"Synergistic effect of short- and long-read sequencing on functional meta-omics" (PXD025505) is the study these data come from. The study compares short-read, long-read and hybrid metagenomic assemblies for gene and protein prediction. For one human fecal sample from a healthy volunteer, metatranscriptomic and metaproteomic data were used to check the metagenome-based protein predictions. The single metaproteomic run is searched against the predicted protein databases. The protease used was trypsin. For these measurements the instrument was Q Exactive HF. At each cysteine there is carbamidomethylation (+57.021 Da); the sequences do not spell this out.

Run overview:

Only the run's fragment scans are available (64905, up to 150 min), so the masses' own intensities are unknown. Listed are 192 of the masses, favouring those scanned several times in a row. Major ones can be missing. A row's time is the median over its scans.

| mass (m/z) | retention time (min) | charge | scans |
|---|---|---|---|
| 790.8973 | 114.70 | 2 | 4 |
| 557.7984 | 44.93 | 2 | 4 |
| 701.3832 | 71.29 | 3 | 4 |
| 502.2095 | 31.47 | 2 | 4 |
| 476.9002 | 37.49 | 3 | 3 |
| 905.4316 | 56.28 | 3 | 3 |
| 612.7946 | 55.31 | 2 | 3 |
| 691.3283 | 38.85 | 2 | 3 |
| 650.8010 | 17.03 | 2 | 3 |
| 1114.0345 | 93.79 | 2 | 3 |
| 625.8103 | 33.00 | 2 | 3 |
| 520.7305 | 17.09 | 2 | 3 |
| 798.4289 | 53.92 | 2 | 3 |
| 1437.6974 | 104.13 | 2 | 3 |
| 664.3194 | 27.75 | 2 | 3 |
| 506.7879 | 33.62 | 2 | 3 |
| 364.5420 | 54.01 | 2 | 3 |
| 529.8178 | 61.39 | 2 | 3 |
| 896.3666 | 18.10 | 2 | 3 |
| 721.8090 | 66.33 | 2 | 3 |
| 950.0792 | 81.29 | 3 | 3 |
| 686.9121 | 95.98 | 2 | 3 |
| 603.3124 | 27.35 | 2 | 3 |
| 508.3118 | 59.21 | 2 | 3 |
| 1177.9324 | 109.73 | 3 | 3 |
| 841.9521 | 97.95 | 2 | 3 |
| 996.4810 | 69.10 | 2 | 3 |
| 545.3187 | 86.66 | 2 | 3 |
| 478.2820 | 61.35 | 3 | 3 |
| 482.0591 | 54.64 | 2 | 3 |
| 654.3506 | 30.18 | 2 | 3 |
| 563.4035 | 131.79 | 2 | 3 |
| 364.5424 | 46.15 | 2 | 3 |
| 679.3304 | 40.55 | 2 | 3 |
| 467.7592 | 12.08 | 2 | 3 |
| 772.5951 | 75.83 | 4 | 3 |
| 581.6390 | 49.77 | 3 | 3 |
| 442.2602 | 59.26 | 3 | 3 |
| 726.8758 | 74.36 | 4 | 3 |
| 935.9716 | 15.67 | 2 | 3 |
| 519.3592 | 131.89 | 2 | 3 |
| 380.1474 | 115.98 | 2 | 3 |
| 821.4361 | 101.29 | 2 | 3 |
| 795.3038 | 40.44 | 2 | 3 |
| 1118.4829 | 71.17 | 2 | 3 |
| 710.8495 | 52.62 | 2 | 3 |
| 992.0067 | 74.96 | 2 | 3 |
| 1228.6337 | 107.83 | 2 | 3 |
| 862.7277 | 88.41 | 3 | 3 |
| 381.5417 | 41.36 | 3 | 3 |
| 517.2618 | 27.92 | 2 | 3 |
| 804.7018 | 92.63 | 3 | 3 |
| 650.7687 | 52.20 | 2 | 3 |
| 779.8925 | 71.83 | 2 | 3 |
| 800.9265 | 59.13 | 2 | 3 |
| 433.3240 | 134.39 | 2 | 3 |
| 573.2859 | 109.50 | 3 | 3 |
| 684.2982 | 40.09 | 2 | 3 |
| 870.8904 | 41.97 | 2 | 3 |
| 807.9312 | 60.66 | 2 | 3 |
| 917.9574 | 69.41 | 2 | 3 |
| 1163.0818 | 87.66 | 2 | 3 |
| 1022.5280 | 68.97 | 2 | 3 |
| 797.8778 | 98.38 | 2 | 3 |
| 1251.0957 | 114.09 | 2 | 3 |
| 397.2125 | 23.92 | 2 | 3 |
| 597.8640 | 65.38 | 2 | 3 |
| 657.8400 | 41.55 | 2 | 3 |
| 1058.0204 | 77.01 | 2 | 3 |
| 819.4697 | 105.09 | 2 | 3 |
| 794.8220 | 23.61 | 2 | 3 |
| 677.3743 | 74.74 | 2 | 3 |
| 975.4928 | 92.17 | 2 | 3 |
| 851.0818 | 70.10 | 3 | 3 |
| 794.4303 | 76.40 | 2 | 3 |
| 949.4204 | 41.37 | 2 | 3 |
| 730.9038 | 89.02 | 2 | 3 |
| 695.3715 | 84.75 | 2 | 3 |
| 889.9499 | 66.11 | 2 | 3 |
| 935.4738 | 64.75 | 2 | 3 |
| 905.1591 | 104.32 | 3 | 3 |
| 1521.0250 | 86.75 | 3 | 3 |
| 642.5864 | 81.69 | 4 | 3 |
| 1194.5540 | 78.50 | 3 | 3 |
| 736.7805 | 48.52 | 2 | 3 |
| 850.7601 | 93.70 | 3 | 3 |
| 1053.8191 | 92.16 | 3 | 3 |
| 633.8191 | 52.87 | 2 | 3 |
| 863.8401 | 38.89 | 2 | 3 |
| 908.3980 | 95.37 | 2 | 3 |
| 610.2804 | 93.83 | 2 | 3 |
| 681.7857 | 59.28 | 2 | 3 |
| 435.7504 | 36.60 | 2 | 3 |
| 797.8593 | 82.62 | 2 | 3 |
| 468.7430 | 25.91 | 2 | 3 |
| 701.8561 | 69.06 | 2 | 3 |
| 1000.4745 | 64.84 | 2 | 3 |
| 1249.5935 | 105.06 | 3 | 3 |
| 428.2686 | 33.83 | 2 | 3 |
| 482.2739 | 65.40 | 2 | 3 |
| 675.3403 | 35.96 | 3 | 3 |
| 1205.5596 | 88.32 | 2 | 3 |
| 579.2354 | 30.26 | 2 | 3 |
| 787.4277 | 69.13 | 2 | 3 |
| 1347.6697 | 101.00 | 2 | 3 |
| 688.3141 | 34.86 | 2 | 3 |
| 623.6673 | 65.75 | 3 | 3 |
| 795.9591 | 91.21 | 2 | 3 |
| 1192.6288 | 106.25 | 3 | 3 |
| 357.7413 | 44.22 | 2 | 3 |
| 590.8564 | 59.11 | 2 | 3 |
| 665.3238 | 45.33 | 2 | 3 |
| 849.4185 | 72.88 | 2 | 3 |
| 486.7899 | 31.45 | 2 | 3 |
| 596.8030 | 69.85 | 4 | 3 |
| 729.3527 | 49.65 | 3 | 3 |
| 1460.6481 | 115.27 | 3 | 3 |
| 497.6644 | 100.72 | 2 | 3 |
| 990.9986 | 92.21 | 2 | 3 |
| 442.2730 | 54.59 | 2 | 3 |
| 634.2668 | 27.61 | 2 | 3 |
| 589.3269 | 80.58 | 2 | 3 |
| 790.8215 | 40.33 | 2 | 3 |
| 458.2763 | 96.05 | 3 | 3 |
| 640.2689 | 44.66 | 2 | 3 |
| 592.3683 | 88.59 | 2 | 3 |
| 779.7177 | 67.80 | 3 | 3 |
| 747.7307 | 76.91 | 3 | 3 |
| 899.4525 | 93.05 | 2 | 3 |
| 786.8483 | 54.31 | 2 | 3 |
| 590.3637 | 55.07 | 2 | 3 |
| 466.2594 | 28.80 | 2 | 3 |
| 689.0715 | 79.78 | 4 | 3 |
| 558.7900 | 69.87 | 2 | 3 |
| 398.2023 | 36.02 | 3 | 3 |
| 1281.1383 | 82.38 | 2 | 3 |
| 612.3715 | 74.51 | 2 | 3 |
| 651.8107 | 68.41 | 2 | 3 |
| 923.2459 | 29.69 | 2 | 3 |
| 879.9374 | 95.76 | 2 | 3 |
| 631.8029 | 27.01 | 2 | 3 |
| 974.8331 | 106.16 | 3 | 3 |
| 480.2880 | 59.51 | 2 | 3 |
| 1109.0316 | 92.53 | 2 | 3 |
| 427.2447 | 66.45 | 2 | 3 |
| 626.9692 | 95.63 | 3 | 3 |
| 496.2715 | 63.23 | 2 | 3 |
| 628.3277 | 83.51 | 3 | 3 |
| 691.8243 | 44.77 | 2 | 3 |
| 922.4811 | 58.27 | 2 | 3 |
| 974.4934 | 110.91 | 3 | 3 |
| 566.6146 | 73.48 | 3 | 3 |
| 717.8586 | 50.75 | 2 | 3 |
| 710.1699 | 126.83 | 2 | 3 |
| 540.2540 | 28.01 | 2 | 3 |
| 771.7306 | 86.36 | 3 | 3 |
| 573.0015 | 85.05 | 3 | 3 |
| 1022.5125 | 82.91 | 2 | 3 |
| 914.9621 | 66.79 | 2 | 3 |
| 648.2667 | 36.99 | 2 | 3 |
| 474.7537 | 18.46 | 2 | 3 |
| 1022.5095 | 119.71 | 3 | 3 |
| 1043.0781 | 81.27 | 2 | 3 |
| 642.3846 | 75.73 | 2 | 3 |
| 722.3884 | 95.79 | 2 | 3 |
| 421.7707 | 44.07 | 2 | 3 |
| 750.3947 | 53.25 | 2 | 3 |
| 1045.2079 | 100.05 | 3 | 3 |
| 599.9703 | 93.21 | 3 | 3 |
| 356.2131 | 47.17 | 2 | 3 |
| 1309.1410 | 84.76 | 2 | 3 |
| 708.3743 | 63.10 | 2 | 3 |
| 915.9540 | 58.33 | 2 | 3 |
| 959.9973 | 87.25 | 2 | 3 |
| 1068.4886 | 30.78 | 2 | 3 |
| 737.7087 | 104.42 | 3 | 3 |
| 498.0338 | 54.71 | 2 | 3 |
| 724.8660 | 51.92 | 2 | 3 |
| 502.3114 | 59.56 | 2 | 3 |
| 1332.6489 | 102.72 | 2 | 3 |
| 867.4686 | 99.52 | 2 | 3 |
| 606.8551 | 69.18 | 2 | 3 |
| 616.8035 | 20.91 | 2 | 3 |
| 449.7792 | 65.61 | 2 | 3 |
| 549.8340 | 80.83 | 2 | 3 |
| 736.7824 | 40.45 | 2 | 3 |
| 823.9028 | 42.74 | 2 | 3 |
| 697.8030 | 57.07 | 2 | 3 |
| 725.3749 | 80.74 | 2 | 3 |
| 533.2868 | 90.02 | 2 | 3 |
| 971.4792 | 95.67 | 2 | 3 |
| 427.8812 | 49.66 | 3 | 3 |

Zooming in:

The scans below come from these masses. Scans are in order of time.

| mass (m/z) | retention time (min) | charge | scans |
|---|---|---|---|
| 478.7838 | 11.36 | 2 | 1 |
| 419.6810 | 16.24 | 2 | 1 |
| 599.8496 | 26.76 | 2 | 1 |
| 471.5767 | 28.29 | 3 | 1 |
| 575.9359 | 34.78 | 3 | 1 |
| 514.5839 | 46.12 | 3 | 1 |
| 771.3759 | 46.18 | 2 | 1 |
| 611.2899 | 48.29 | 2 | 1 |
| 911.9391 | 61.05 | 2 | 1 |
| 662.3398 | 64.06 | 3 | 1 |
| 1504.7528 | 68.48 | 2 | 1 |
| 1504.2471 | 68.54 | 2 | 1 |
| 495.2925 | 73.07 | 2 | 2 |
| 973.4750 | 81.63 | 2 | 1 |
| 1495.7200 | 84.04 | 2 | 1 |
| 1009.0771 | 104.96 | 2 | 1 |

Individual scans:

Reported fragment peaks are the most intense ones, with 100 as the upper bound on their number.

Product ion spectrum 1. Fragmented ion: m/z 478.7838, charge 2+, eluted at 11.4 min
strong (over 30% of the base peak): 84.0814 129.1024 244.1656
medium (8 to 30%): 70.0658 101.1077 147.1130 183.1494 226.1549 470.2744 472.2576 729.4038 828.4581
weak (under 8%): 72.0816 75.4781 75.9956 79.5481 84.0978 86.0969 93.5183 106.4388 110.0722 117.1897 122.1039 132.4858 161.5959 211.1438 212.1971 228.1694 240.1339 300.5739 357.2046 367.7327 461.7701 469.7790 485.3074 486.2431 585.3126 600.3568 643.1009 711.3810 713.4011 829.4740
Ranked matches:
- KVEKPMPK - confident, 99%
Assigned peaks:
70.0658	P immonium
72.0816	V immonium
84.0814	K-NH3 immonium
101.1077	a1
129.1024	y1-H2O
147.1130	y1
211.1438	b2-NH3
226.1549	y2-H2O
228.1694	b2
244.1656	y2
357.2046	b6(2+)
469.7790	prec-H2O(2+)
470.2744	prec-NH3(2+)
472.2576	y4
485.3074	b4
600.3568	y5
711.3810	y6-H2O
713.4011	b6
729.4038	y6
828.4581	y7

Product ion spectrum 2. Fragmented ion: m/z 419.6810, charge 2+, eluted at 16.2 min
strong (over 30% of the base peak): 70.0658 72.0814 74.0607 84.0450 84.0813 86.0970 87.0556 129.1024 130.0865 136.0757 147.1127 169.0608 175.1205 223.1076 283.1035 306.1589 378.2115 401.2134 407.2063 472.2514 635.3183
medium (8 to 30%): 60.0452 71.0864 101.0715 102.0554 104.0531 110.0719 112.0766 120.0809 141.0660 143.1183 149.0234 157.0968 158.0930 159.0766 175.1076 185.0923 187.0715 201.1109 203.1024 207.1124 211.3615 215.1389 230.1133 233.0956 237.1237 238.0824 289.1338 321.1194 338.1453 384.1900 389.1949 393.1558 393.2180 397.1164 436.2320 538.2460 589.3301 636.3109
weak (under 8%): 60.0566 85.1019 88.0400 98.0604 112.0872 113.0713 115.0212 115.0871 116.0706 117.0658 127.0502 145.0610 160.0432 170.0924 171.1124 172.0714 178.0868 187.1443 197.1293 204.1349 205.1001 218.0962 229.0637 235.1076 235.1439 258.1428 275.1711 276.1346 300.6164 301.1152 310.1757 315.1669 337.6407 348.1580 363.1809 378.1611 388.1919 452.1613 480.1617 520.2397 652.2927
Ranked matches:
- EGNMTMR - fairly confident, 95%
Assigned peaks:
74.0607	T immonium
84.0450	E-H2O immonium
87.0556	N immonium
102.0554	a1
104.0531	M immonium
112.0872	R-NH3 immonium
158.0930	y1-NH3
159.0766	a2
169.0608	b2-H2O
175.1205	y1
187.0715	b2
283.1035	b3-H2O
289.1338	y2-NH3
301.1152	b3
306.1589	y2
389.1949	y3-H2O
407.2063	y3
520.2397	y4-H2O
538.2460	y4
652.2927	y5

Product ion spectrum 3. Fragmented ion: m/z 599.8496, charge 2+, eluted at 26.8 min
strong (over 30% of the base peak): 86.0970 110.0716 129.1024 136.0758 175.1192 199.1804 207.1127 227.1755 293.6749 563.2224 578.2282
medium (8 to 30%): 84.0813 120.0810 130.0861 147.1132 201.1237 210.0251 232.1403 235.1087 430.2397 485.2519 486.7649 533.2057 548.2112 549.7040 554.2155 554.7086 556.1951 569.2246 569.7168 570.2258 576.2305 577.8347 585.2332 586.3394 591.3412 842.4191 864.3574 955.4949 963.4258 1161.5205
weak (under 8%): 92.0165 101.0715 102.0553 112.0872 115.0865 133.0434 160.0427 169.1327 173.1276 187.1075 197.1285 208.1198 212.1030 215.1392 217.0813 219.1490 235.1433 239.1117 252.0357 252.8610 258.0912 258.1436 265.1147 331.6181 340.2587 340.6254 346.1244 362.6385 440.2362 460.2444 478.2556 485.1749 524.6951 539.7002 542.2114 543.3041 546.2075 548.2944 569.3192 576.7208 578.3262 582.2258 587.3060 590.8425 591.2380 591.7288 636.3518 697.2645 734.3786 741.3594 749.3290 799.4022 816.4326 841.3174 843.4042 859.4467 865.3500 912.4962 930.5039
Ranked matches:
- IILTGDRPTGR - confident, 99%
Assigned peaks:
86.0970	L/I immonium
112.0872	R-NH3 immonium
175.1192	y1
199.1804	a2
227.1755	b2
232.1403	y2
293.6749	y5(2+)
340.2587	b3
430.2397	y4
478.2556	y9-NH3(2+)
486.7649	y9(2+)
543.3041	y10(2+)
569.3192	y5-NH3
586.3394	y5
590.8425	prec-H2O(2+)
591.3412	prec-NH3(2+)
741.3594	y7-NH3
842.4191	y8-NH3
859.4467	y8
955.4949	y9-NH3

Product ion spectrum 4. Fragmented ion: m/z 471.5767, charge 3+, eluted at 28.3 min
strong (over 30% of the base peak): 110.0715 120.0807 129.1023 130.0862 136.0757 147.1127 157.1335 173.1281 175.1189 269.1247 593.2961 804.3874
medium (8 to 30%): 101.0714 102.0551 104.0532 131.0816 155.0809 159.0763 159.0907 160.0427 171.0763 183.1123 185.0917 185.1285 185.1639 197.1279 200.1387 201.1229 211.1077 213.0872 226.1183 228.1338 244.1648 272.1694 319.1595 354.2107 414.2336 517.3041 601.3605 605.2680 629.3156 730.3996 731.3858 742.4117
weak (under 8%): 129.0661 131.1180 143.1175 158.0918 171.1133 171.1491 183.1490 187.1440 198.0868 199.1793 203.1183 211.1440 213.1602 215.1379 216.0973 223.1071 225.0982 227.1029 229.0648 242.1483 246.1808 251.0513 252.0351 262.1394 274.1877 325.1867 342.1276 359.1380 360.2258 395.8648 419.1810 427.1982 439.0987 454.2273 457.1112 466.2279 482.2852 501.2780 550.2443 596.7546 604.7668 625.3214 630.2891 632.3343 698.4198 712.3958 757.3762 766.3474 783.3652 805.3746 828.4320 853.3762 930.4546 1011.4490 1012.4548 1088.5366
Ranked matches:
- INPGNIGDDDRVK - confident, 99%
Assigned peaks:
129.1023	y1-H2O
130.0862	y1-NH3
147.1127	y1
200.1387	a2
211.1077	b2-NH3
228.1338	b2
246.1808	y2
325.1867	b3
395.8648	y11(3+)
517.3041	y4
593.2961	y11(2+)
632.3343	y5
804.3874	y7
1088.5366	y10
Probably mixed in: ALQSGTSHYFGDK [z=3] - b2 185.1285, y2 262.1394, y3 319.1595, y4 466.2279, y6 766.3474, y9 1011.4490

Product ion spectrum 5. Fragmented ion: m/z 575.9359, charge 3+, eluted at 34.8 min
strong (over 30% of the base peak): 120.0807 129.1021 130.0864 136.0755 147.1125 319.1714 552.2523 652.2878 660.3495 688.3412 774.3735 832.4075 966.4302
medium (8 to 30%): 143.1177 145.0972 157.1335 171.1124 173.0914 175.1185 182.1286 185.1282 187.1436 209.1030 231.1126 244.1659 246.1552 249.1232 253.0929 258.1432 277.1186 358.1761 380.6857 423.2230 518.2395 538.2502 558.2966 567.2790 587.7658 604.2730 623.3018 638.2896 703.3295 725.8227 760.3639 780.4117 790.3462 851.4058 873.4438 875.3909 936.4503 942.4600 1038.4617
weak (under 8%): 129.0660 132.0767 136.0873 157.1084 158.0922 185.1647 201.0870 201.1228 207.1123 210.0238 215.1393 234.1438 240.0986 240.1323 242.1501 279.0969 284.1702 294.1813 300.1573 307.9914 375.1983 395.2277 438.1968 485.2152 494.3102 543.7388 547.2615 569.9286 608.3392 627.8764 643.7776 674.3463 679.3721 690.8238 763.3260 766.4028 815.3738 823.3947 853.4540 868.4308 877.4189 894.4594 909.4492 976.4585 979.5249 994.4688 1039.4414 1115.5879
Ranked matches:
- RMTEGIYDHAEFEK - confident, 99%
Assigned peaks:
120.0807	F immonium
129.1021	y1-H2O
130.0864	y1-NH3
136.0755	Y immonium
143.1177	internal GI-CO
147.1125	y1
171.1124	internal GI
173.0914	internal AE-CO
201.0870	internal AE
209.1030	internal HA
249.1232	internal EF-CO
253.0929	internal DH
258.1432	y2-H2O
277.1186	internal EF
279.0969	internal YD
300.1573	internal EGI
380.6857	y6(2+)
423.2230	y3
438.1968	y7(2+)
485.2152	internal HAEF
518.2395	b4
543.7388	b9-NH3(2+)
552.2523	b9(2+)
569.9286	prec-H2O(3+)
587.7658	b10(2+)
623.3018	y5
643.7776	b11-NH3(2+)
652.2878	b11(2+)
660.3495	a6
688.3412	b6
725.8227	b12(2+)
760.3639	y6
790.3462	b13(2+)
851.4058	b7
875.3909	y7
966.4302	b8
1038.4617	y8

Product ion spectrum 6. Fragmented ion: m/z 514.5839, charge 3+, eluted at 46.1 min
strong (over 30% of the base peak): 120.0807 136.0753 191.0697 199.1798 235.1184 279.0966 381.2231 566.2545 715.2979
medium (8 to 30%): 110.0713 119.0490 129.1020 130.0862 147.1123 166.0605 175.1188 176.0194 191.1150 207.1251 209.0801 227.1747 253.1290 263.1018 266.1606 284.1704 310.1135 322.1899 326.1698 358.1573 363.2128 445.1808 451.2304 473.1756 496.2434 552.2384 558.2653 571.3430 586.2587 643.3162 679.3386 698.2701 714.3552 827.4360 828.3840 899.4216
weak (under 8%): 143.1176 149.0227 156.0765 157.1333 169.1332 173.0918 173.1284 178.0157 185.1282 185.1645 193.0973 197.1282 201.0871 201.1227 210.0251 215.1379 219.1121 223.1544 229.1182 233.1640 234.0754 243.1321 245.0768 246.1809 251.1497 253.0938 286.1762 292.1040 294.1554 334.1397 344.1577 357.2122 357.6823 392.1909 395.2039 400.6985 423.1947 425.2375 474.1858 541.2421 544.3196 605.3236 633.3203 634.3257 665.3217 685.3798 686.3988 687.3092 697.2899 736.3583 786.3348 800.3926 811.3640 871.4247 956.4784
Ranked matches:
- YGDHIELAFDPHK - confident, 99%
Assigned peaks:
110.0713	H immonium
120.0807	F immonium
129.1020	y1-H2O
130.0862	y1-NH3
136.0753	Y immonium
147.1123	y1
191.1150	y3(2+)
193.0973	a2
266.1606	y2-H2O
284.1704	y2
310.1135	internal GDH
334.1397	internal AFD
357.6823	y6(2+)
358.1573	b6(2+)
363.2128	y3-H2O
381.2231	y3
423.1947	internal GDHI
445.1808	a4
473.1756	b4
558.2653	a5
586.2587	b5
643.3162	y5
687.3092	a6
697.2899	b6-H2O
714.3552	y6
715.2979	b6
800.3926	a7
827.4360	y7
828.3840	b7
871.4247	a8
899.4216	b8
956.4784	y8

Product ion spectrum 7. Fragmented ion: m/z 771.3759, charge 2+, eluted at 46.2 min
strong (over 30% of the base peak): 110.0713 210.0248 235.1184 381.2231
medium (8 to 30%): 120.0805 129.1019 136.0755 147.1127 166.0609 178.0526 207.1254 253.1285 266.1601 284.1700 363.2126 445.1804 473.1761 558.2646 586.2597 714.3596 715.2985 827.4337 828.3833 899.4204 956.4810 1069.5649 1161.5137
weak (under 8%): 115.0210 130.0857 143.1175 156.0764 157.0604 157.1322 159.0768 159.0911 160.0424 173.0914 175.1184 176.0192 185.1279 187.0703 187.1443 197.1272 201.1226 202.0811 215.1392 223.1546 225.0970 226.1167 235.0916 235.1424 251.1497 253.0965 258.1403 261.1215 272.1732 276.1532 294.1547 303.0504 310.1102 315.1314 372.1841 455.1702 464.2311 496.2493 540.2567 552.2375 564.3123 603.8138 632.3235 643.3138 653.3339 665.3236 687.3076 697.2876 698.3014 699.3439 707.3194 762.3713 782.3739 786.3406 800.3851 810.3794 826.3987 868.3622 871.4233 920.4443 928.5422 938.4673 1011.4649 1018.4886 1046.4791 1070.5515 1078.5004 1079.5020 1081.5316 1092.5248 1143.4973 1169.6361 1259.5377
The same neutral mass as scan 6, in a different charge state and at about the same time. Shared peaks include scan 6's b8, y1, y2, y3, y5, y6, y7 and y8.
Ranked matches:
- YGDHIELAFDPHK - confident, 99%
Assigned peaks:
110.0713	H immonium
120.0805	F immonium
129.1019	y1-H2O
130.0857	y1-NH3
136.0755	Y immonium
147.1127	y1
157.1322	internal LA-CO
185.1279	internal LA
223.1546	internal HI-CO
235.1184	internal PH
251.1497	internal HI
266.1601	y2-H2O
284.1700	y2
310.1102	internal GDH
363.2126	y3-H2O
381.2231	y3
445.1804	a4
455.1702	b4-H2O
473.1761	b4
496.2493	y4
558.2646	a5
586.2597	b5
603.8138	y10(2+)
643.3138	y5
687.3076	a6
697.2876	b6-H2O
714.3596	y6
715.2985	b6
762.3713	prec-H2O(2+)
800.3851	a7
810.3794	b7-H2O
827.4337	y7
828.3833	b7
871.4233	a8
899.4204	b8
938.4673	y8-H2O
956.4810	y8
1018.4886	a9
1046.4791	b9
1069.5649	y9
1143.4973	b10-H2O
1161.5137	b10

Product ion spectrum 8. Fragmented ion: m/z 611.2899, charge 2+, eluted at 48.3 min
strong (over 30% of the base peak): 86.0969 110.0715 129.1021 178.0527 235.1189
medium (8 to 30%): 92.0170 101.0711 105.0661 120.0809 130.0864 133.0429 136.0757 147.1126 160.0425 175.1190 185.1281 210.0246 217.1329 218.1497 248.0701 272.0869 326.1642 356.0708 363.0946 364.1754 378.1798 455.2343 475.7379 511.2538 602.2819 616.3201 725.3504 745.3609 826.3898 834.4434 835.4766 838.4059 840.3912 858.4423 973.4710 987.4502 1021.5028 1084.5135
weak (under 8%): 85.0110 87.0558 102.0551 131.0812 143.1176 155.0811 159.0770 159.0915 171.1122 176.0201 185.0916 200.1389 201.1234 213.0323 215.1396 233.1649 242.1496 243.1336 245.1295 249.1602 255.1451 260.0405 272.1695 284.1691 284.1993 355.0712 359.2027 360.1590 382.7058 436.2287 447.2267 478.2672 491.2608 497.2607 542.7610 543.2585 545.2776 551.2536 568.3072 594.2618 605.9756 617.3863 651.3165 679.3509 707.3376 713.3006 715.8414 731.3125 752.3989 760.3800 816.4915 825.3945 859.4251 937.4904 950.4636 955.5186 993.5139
Ranked matches:
- HPFDSFICAK - confident, 99%
Assigned peaks:
86.0969	L/I immonium
110.0715	H immonium
120.0809	F immonium
129.1021	y1-H2O
130.0864	y1-NH3
133.0429	C(cam) immonium
147.1126	y1
200.1389	y2-H2O
201.1234	y2-NH3
218.1497	y2
235.1189	b2
364.1754	b3-H2O
378.1798	y3
491.2608	y4
542.7610	y9(2+)
543.2585	y9(2+) 13C
602.2819	prec-H2O(2+)
707.3376	internal PFDSFI
713.3006	b6-H2O
731.3125	b6
826.3898	b7-H2O
840.3912	y7
987.4502	y8
1084.5135	y9

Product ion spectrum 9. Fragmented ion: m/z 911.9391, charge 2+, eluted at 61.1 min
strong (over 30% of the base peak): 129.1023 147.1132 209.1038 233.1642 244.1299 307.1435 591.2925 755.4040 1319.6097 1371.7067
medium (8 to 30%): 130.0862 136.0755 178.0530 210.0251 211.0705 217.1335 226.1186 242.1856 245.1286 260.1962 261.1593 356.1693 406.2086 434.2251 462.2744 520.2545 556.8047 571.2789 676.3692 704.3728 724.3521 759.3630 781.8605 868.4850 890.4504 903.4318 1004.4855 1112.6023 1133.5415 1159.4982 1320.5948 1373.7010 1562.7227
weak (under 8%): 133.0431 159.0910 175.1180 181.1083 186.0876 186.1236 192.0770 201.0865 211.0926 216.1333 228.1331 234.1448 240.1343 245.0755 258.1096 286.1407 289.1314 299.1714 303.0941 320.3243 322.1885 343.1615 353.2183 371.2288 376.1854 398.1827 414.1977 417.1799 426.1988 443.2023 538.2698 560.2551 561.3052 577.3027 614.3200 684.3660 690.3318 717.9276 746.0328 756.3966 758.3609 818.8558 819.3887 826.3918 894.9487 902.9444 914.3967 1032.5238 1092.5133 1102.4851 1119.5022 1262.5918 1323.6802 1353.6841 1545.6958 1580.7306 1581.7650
Ranked matches:
- FIDKGEENWLANVCK - confident, 99%
Assigned peaks:
129.1023	y1-H2O
130.0862	y1-NH3
133.0431	C(cam) immonium
147.1132	y1
159.0910	W immonium
233.1642	a2
261.1593	b2
289.1314	y2-H2O
299.1714	internal LAN
307.1435	y2
376.1854	b3
406.2086	y3
520.2545	y4
560.2551	b9(2+)
561.3052	b5
591.2925	y5
704.3728	y6
724.3521	y12(2+)
781.8605	y13(2+)
819.3887	b7
890.4504	y7
902.9444	prec-H2O(2+)
903.4318	prec-NH3(2+)
1004.4855	y8
1102.4851	b9-NH3
1119.5022	b9
1133.5415	y9
1262.5918	y10
1319.6097	y11
1545.6958	y13-NH3
1562.7227	y13

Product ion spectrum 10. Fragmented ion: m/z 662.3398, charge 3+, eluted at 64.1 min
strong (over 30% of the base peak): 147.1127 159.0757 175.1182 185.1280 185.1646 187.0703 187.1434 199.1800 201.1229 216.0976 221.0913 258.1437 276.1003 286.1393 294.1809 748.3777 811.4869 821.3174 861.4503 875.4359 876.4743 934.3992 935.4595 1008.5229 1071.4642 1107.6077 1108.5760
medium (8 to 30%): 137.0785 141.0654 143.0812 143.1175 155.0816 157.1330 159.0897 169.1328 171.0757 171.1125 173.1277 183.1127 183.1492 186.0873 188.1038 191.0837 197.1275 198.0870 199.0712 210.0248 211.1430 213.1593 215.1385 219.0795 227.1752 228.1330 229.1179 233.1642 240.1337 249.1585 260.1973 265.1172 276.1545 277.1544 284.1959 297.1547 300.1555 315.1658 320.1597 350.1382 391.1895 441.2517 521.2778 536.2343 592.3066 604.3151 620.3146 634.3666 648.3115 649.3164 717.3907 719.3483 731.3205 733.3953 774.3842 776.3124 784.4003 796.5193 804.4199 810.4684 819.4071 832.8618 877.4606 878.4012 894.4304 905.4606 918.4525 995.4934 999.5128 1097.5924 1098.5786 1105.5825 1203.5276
Ranked matches:
- GEVVKPDSNGPTSLYFFK - confident, 99%
Assigned peaks:
147.1127	y1
159.0757	a2
187.0703	b2
258.1437	a3
277.1544	y2-NH3
286.1393	b3
294.1809	y2
441.2517	y3
521.2778	y9-H2O(2+)
604.3151	y4
717.3907	y5
804.4199	y6
905.4606	y7

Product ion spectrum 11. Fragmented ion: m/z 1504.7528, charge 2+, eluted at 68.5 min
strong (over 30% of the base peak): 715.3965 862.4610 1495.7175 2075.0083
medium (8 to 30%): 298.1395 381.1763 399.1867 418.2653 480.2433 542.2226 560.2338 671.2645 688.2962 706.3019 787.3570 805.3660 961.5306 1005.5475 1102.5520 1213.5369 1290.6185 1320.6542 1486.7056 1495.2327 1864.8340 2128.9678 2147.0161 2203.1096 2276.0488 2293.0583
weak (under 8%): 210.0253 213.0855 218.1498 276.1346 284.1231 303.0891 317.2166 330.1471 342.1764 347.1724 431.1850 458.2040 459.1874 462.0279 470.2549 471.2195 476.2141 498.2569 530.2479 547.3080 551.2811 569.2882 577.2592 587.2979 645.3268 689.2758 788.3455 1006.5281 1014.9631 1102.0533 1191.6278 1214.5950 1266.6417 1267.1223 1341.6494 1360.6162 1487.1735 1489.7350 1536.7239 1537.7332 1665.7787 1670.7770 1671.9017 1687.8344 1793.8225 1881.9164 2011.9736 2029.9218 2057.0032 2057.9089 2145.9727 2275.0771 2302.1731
Ranked matches:
- QFAETEVKPLAQETDETEVFPAETVAK at M+1 - confident, 99%
Assigned peaks:
218.1498	y2
276.1346	b2
298.1395	internal PAE
317.2166	y3
330.1471	b3-NH3
347.1724	b3
399.1867	internal PAET
418.2653	y4
458.2040	b4-H2O
459.1874	b4-NH3
476.2141	b4
498.2569	internal PAETV
547.3080	y5
560.2338	b5-NH3
569.2882	internal PAETVA
577.2592	b5
688.2962	b6-H2O
689.2758	b6-NH3
706.3019	b6
715.3965	y7
787.3570	b7-H2O
788.3455	b7-NH3
805.3660	b7
862.4610	y8
961.5306	y9
1014.9631	b18-H2O(2+)
1102.0533	y20(2+)
1102.5520	y20(2+) 13C
1191.6278	y11
1266.6417	y23(2+)
1320.6542	y12
1495.2327	prec-H2O(2+)
1495.7175	prec-NH3(2+)
1536.7239	y14
1537.7332	y14 13C
1665.7787	y15
1670.7770	b15-NH3
1687.8344	b15
1793.8225	y16
2029.9218	b18-NH3
2057.0032	y19-H2O
2075.0083	y19
2128.9678	b19-NH3
2203.1096	y20
2275.0771	b20-H2O
2276.0488	b20-NH3
2293.0583	b20
2302.1731	y21

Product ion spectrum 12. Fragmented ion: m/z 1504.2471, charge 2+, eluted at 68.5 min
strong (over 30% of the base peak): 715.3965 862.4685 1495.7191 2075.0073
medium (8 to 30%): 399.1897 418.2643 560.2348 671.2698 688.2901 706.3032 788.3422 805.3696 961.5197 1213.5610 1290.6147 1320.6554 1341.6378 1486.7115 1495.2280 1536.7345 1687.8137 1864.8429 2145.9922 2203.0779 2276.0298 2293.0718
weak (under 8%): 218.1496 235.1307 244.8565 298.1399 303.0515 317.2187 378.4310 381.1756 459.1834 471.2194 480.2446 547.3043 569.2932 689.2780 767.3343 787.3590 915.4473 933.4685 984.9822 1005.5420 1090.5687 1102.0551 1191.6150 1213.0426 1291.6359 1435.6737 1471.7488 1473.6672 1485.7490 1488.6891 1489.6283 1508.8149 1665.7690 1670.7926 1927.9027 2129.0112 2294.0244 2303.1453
Ranked matches:
- QFAETEVKPLAQETDETEVFPAETVAK - confident, 99%
Assigned peaks:
218.1496	y2
298.1399	internal PAE
317.2187	y3
418.2643	y4
459.1834	b4-NH3
547.3043	y5
560.2348	b5-NH3
569.2932	internal PAETVA
688.2901	b6-H2O
689.2780	b6-NH3
706.3032	b6
715.3965	y7
787.3590	b7-H2O
788.3422	b7-NH3
805.3696	b7
862.4685	y8
915.4473	b8-H2O
933.4685	b8
961.5197	y9
1090.5687	y10
1102.0551	y20(2+)
1191.6150	y11
1320.6554	y12
1435.6737	y13
1471.7488	b13
1495.2280	prec-H2O(2+)
1495.7191	prec-NH3(2+)
1536.7345	y14
1665.7690	y15
1670.7926	b15-NH3
1687.8137	b15
1864.8429	y17
2075.0073	y19
2129.0112	b19-NH3
2145.9922	b19
2203.0779	y20
2276.0298	b20-NH3
2293.0718	b20

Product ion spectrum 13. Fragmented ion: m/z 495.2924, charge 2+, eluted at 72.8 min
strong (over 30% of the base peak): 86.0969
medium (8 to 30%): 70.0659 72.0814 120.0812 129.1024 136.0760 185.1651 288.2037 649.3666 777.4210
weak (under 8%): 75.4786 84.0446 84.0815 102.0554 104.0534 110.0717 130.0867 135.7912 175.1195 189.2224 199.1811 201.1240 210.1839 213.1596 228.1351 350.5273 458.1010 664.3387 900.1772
Ranked matches: no reliable match

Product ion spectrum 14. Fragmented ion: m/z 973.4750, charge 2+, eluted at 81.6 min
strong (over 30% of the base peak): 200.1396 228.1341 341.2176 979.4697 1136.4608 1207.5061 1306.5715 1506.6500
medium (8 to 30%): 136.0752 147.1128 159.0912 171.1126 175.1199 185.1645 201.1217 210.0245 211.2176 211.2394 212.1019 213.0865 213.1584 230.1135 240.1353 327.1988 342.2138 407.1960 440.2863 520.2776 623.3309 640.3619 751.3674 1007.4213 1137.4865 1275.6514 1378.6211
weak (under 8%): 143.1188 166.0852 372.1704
Ranked matches:
- NILVEAVAENDEELMEK - confident, 99%
Assigned peaks:
143.1188	internal AV-CO
147.1128	y1
171.1126	internal AV
185.1645	internal LV-CO
200.1396	a2
213.1584	internal LV
228.1341	b2
341.2176	b3
407.1960	y3
440.2863	b4
520.2776	y4
623.3309	b6-NH3
640.3619	b6
1007.4213	y8
1136.4608	y9
1207.5061	y10
1306.5715	y11
1506.6500	y13

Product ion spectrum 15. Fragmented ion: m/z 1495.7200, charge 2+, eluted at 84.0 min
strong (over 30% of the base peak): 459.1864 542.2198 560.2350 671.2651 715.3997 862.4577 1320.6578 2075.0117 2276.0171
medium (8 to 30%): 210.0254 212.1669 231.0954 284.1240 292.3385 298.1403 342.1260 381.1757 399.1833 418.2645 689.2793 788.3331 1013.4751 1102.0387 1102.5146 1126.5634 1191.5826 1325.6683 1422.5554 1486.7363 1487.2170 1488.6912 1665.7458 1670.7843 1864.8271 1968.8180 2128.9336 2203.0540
Relative to scan 12, this peptide measures about 17.05 Da lighter. Recurring here: that scan's y4, y7, y8, y12, y19 and y20(2+). Moved by the same mass: scan 12's b7 to 788.3331, b15 to 1670.7843, b20 to 2276.0171.
Ranked matches:
- (pyro)-QFAETEVKPLAQETDETEVFPAETVAK - fairly confident, 90%
Assigned peaks:
231.0954	internal ET
298.1403	internal PAE
399.1833	internal PAET
418.2645	y4
459.1864	b4
542.2198	b5-H2O
560.2350	b5
671.2651	b6-H2O
689.2793	b6
715.3997	y7
788.3331	b7
862.4577	y8
1013.4751	b9
1102.0387	y20(2+)
1126.5634	b10
1320.6578	y12
1325.6683	b12
1486.7363	prec-H2O(2+)
1487.2170	prec-NH3(2+)
1670.7843	b15
2075.0117	y19
2276.0171	b20

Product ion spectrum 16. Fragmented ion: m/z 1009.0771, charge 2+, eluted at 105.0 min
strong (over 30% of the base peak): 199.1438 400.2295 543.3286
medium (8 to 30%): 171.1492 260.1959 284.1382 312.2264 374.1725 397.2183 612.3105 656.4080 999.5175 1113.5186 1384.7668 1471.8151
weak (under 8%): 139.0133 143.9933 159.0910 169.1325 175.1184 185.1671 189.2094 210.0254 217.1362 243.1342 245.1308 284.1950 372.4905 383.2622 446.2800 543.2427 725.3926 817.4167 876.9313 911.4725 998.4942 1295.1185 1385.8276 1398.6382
Ranked matches:
- VVLAYSGGLDTTAIIPWLK - tentative, 50%
- VVLAYSGGLDTTALIPWLK - tentative, 50%
Assigned peaks, assuming the first:
159.0910	W immonium
171.1492	a2
199.1438	b2
260.1959	y2
284.1382	internal PW
284.1950	internal VLA
312.2264	b3
383.2622	b4
446.2800	y3
543.3286	y4
656.4080	y5
1384.7668	y13
1471.8151	y14

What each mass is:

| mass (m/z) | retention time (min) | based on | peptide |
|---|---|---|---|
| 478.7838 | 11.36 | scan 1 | KVEKPMPK |
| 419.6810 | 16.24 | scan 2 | EGNMTMR |
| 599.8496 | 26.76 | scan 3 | IILTGDRPTGR |
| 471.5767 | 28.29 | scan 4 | INPGNIGDDDRVK |
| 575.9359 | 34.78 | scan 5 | RMTEGIYDHAEFEK |
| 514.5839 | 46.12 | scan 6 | YGDHIELAFDPHK |
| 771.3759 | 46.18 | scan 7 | YGDHIELAFDPHK |
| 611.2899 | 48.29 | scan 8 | HPFDSFICAK |
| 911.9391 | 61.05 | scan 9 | FIDKGEENWLANVCK |
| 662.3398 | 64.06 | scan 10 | GEVVKPDSNGPTSLYFFK |
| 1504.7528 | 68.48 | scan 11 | QFAETEVKPLAQETDETEVFPAETVAK at M+1 |
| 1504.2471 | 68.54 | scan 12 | QFAETEVKPLAQETDETEVFPAETVAK |
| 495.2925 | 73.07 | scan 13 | unlabelled |
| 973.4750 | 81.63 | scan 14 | NILVEAVAENDEELMEK |
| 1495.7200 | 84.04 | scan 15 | (pyro)-QFAETEVKPLAQETDETEVFPAETVAK |
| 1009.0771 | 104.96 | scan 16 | VVLAYSGGLDTTAIIPWLK (I or L uncertain) |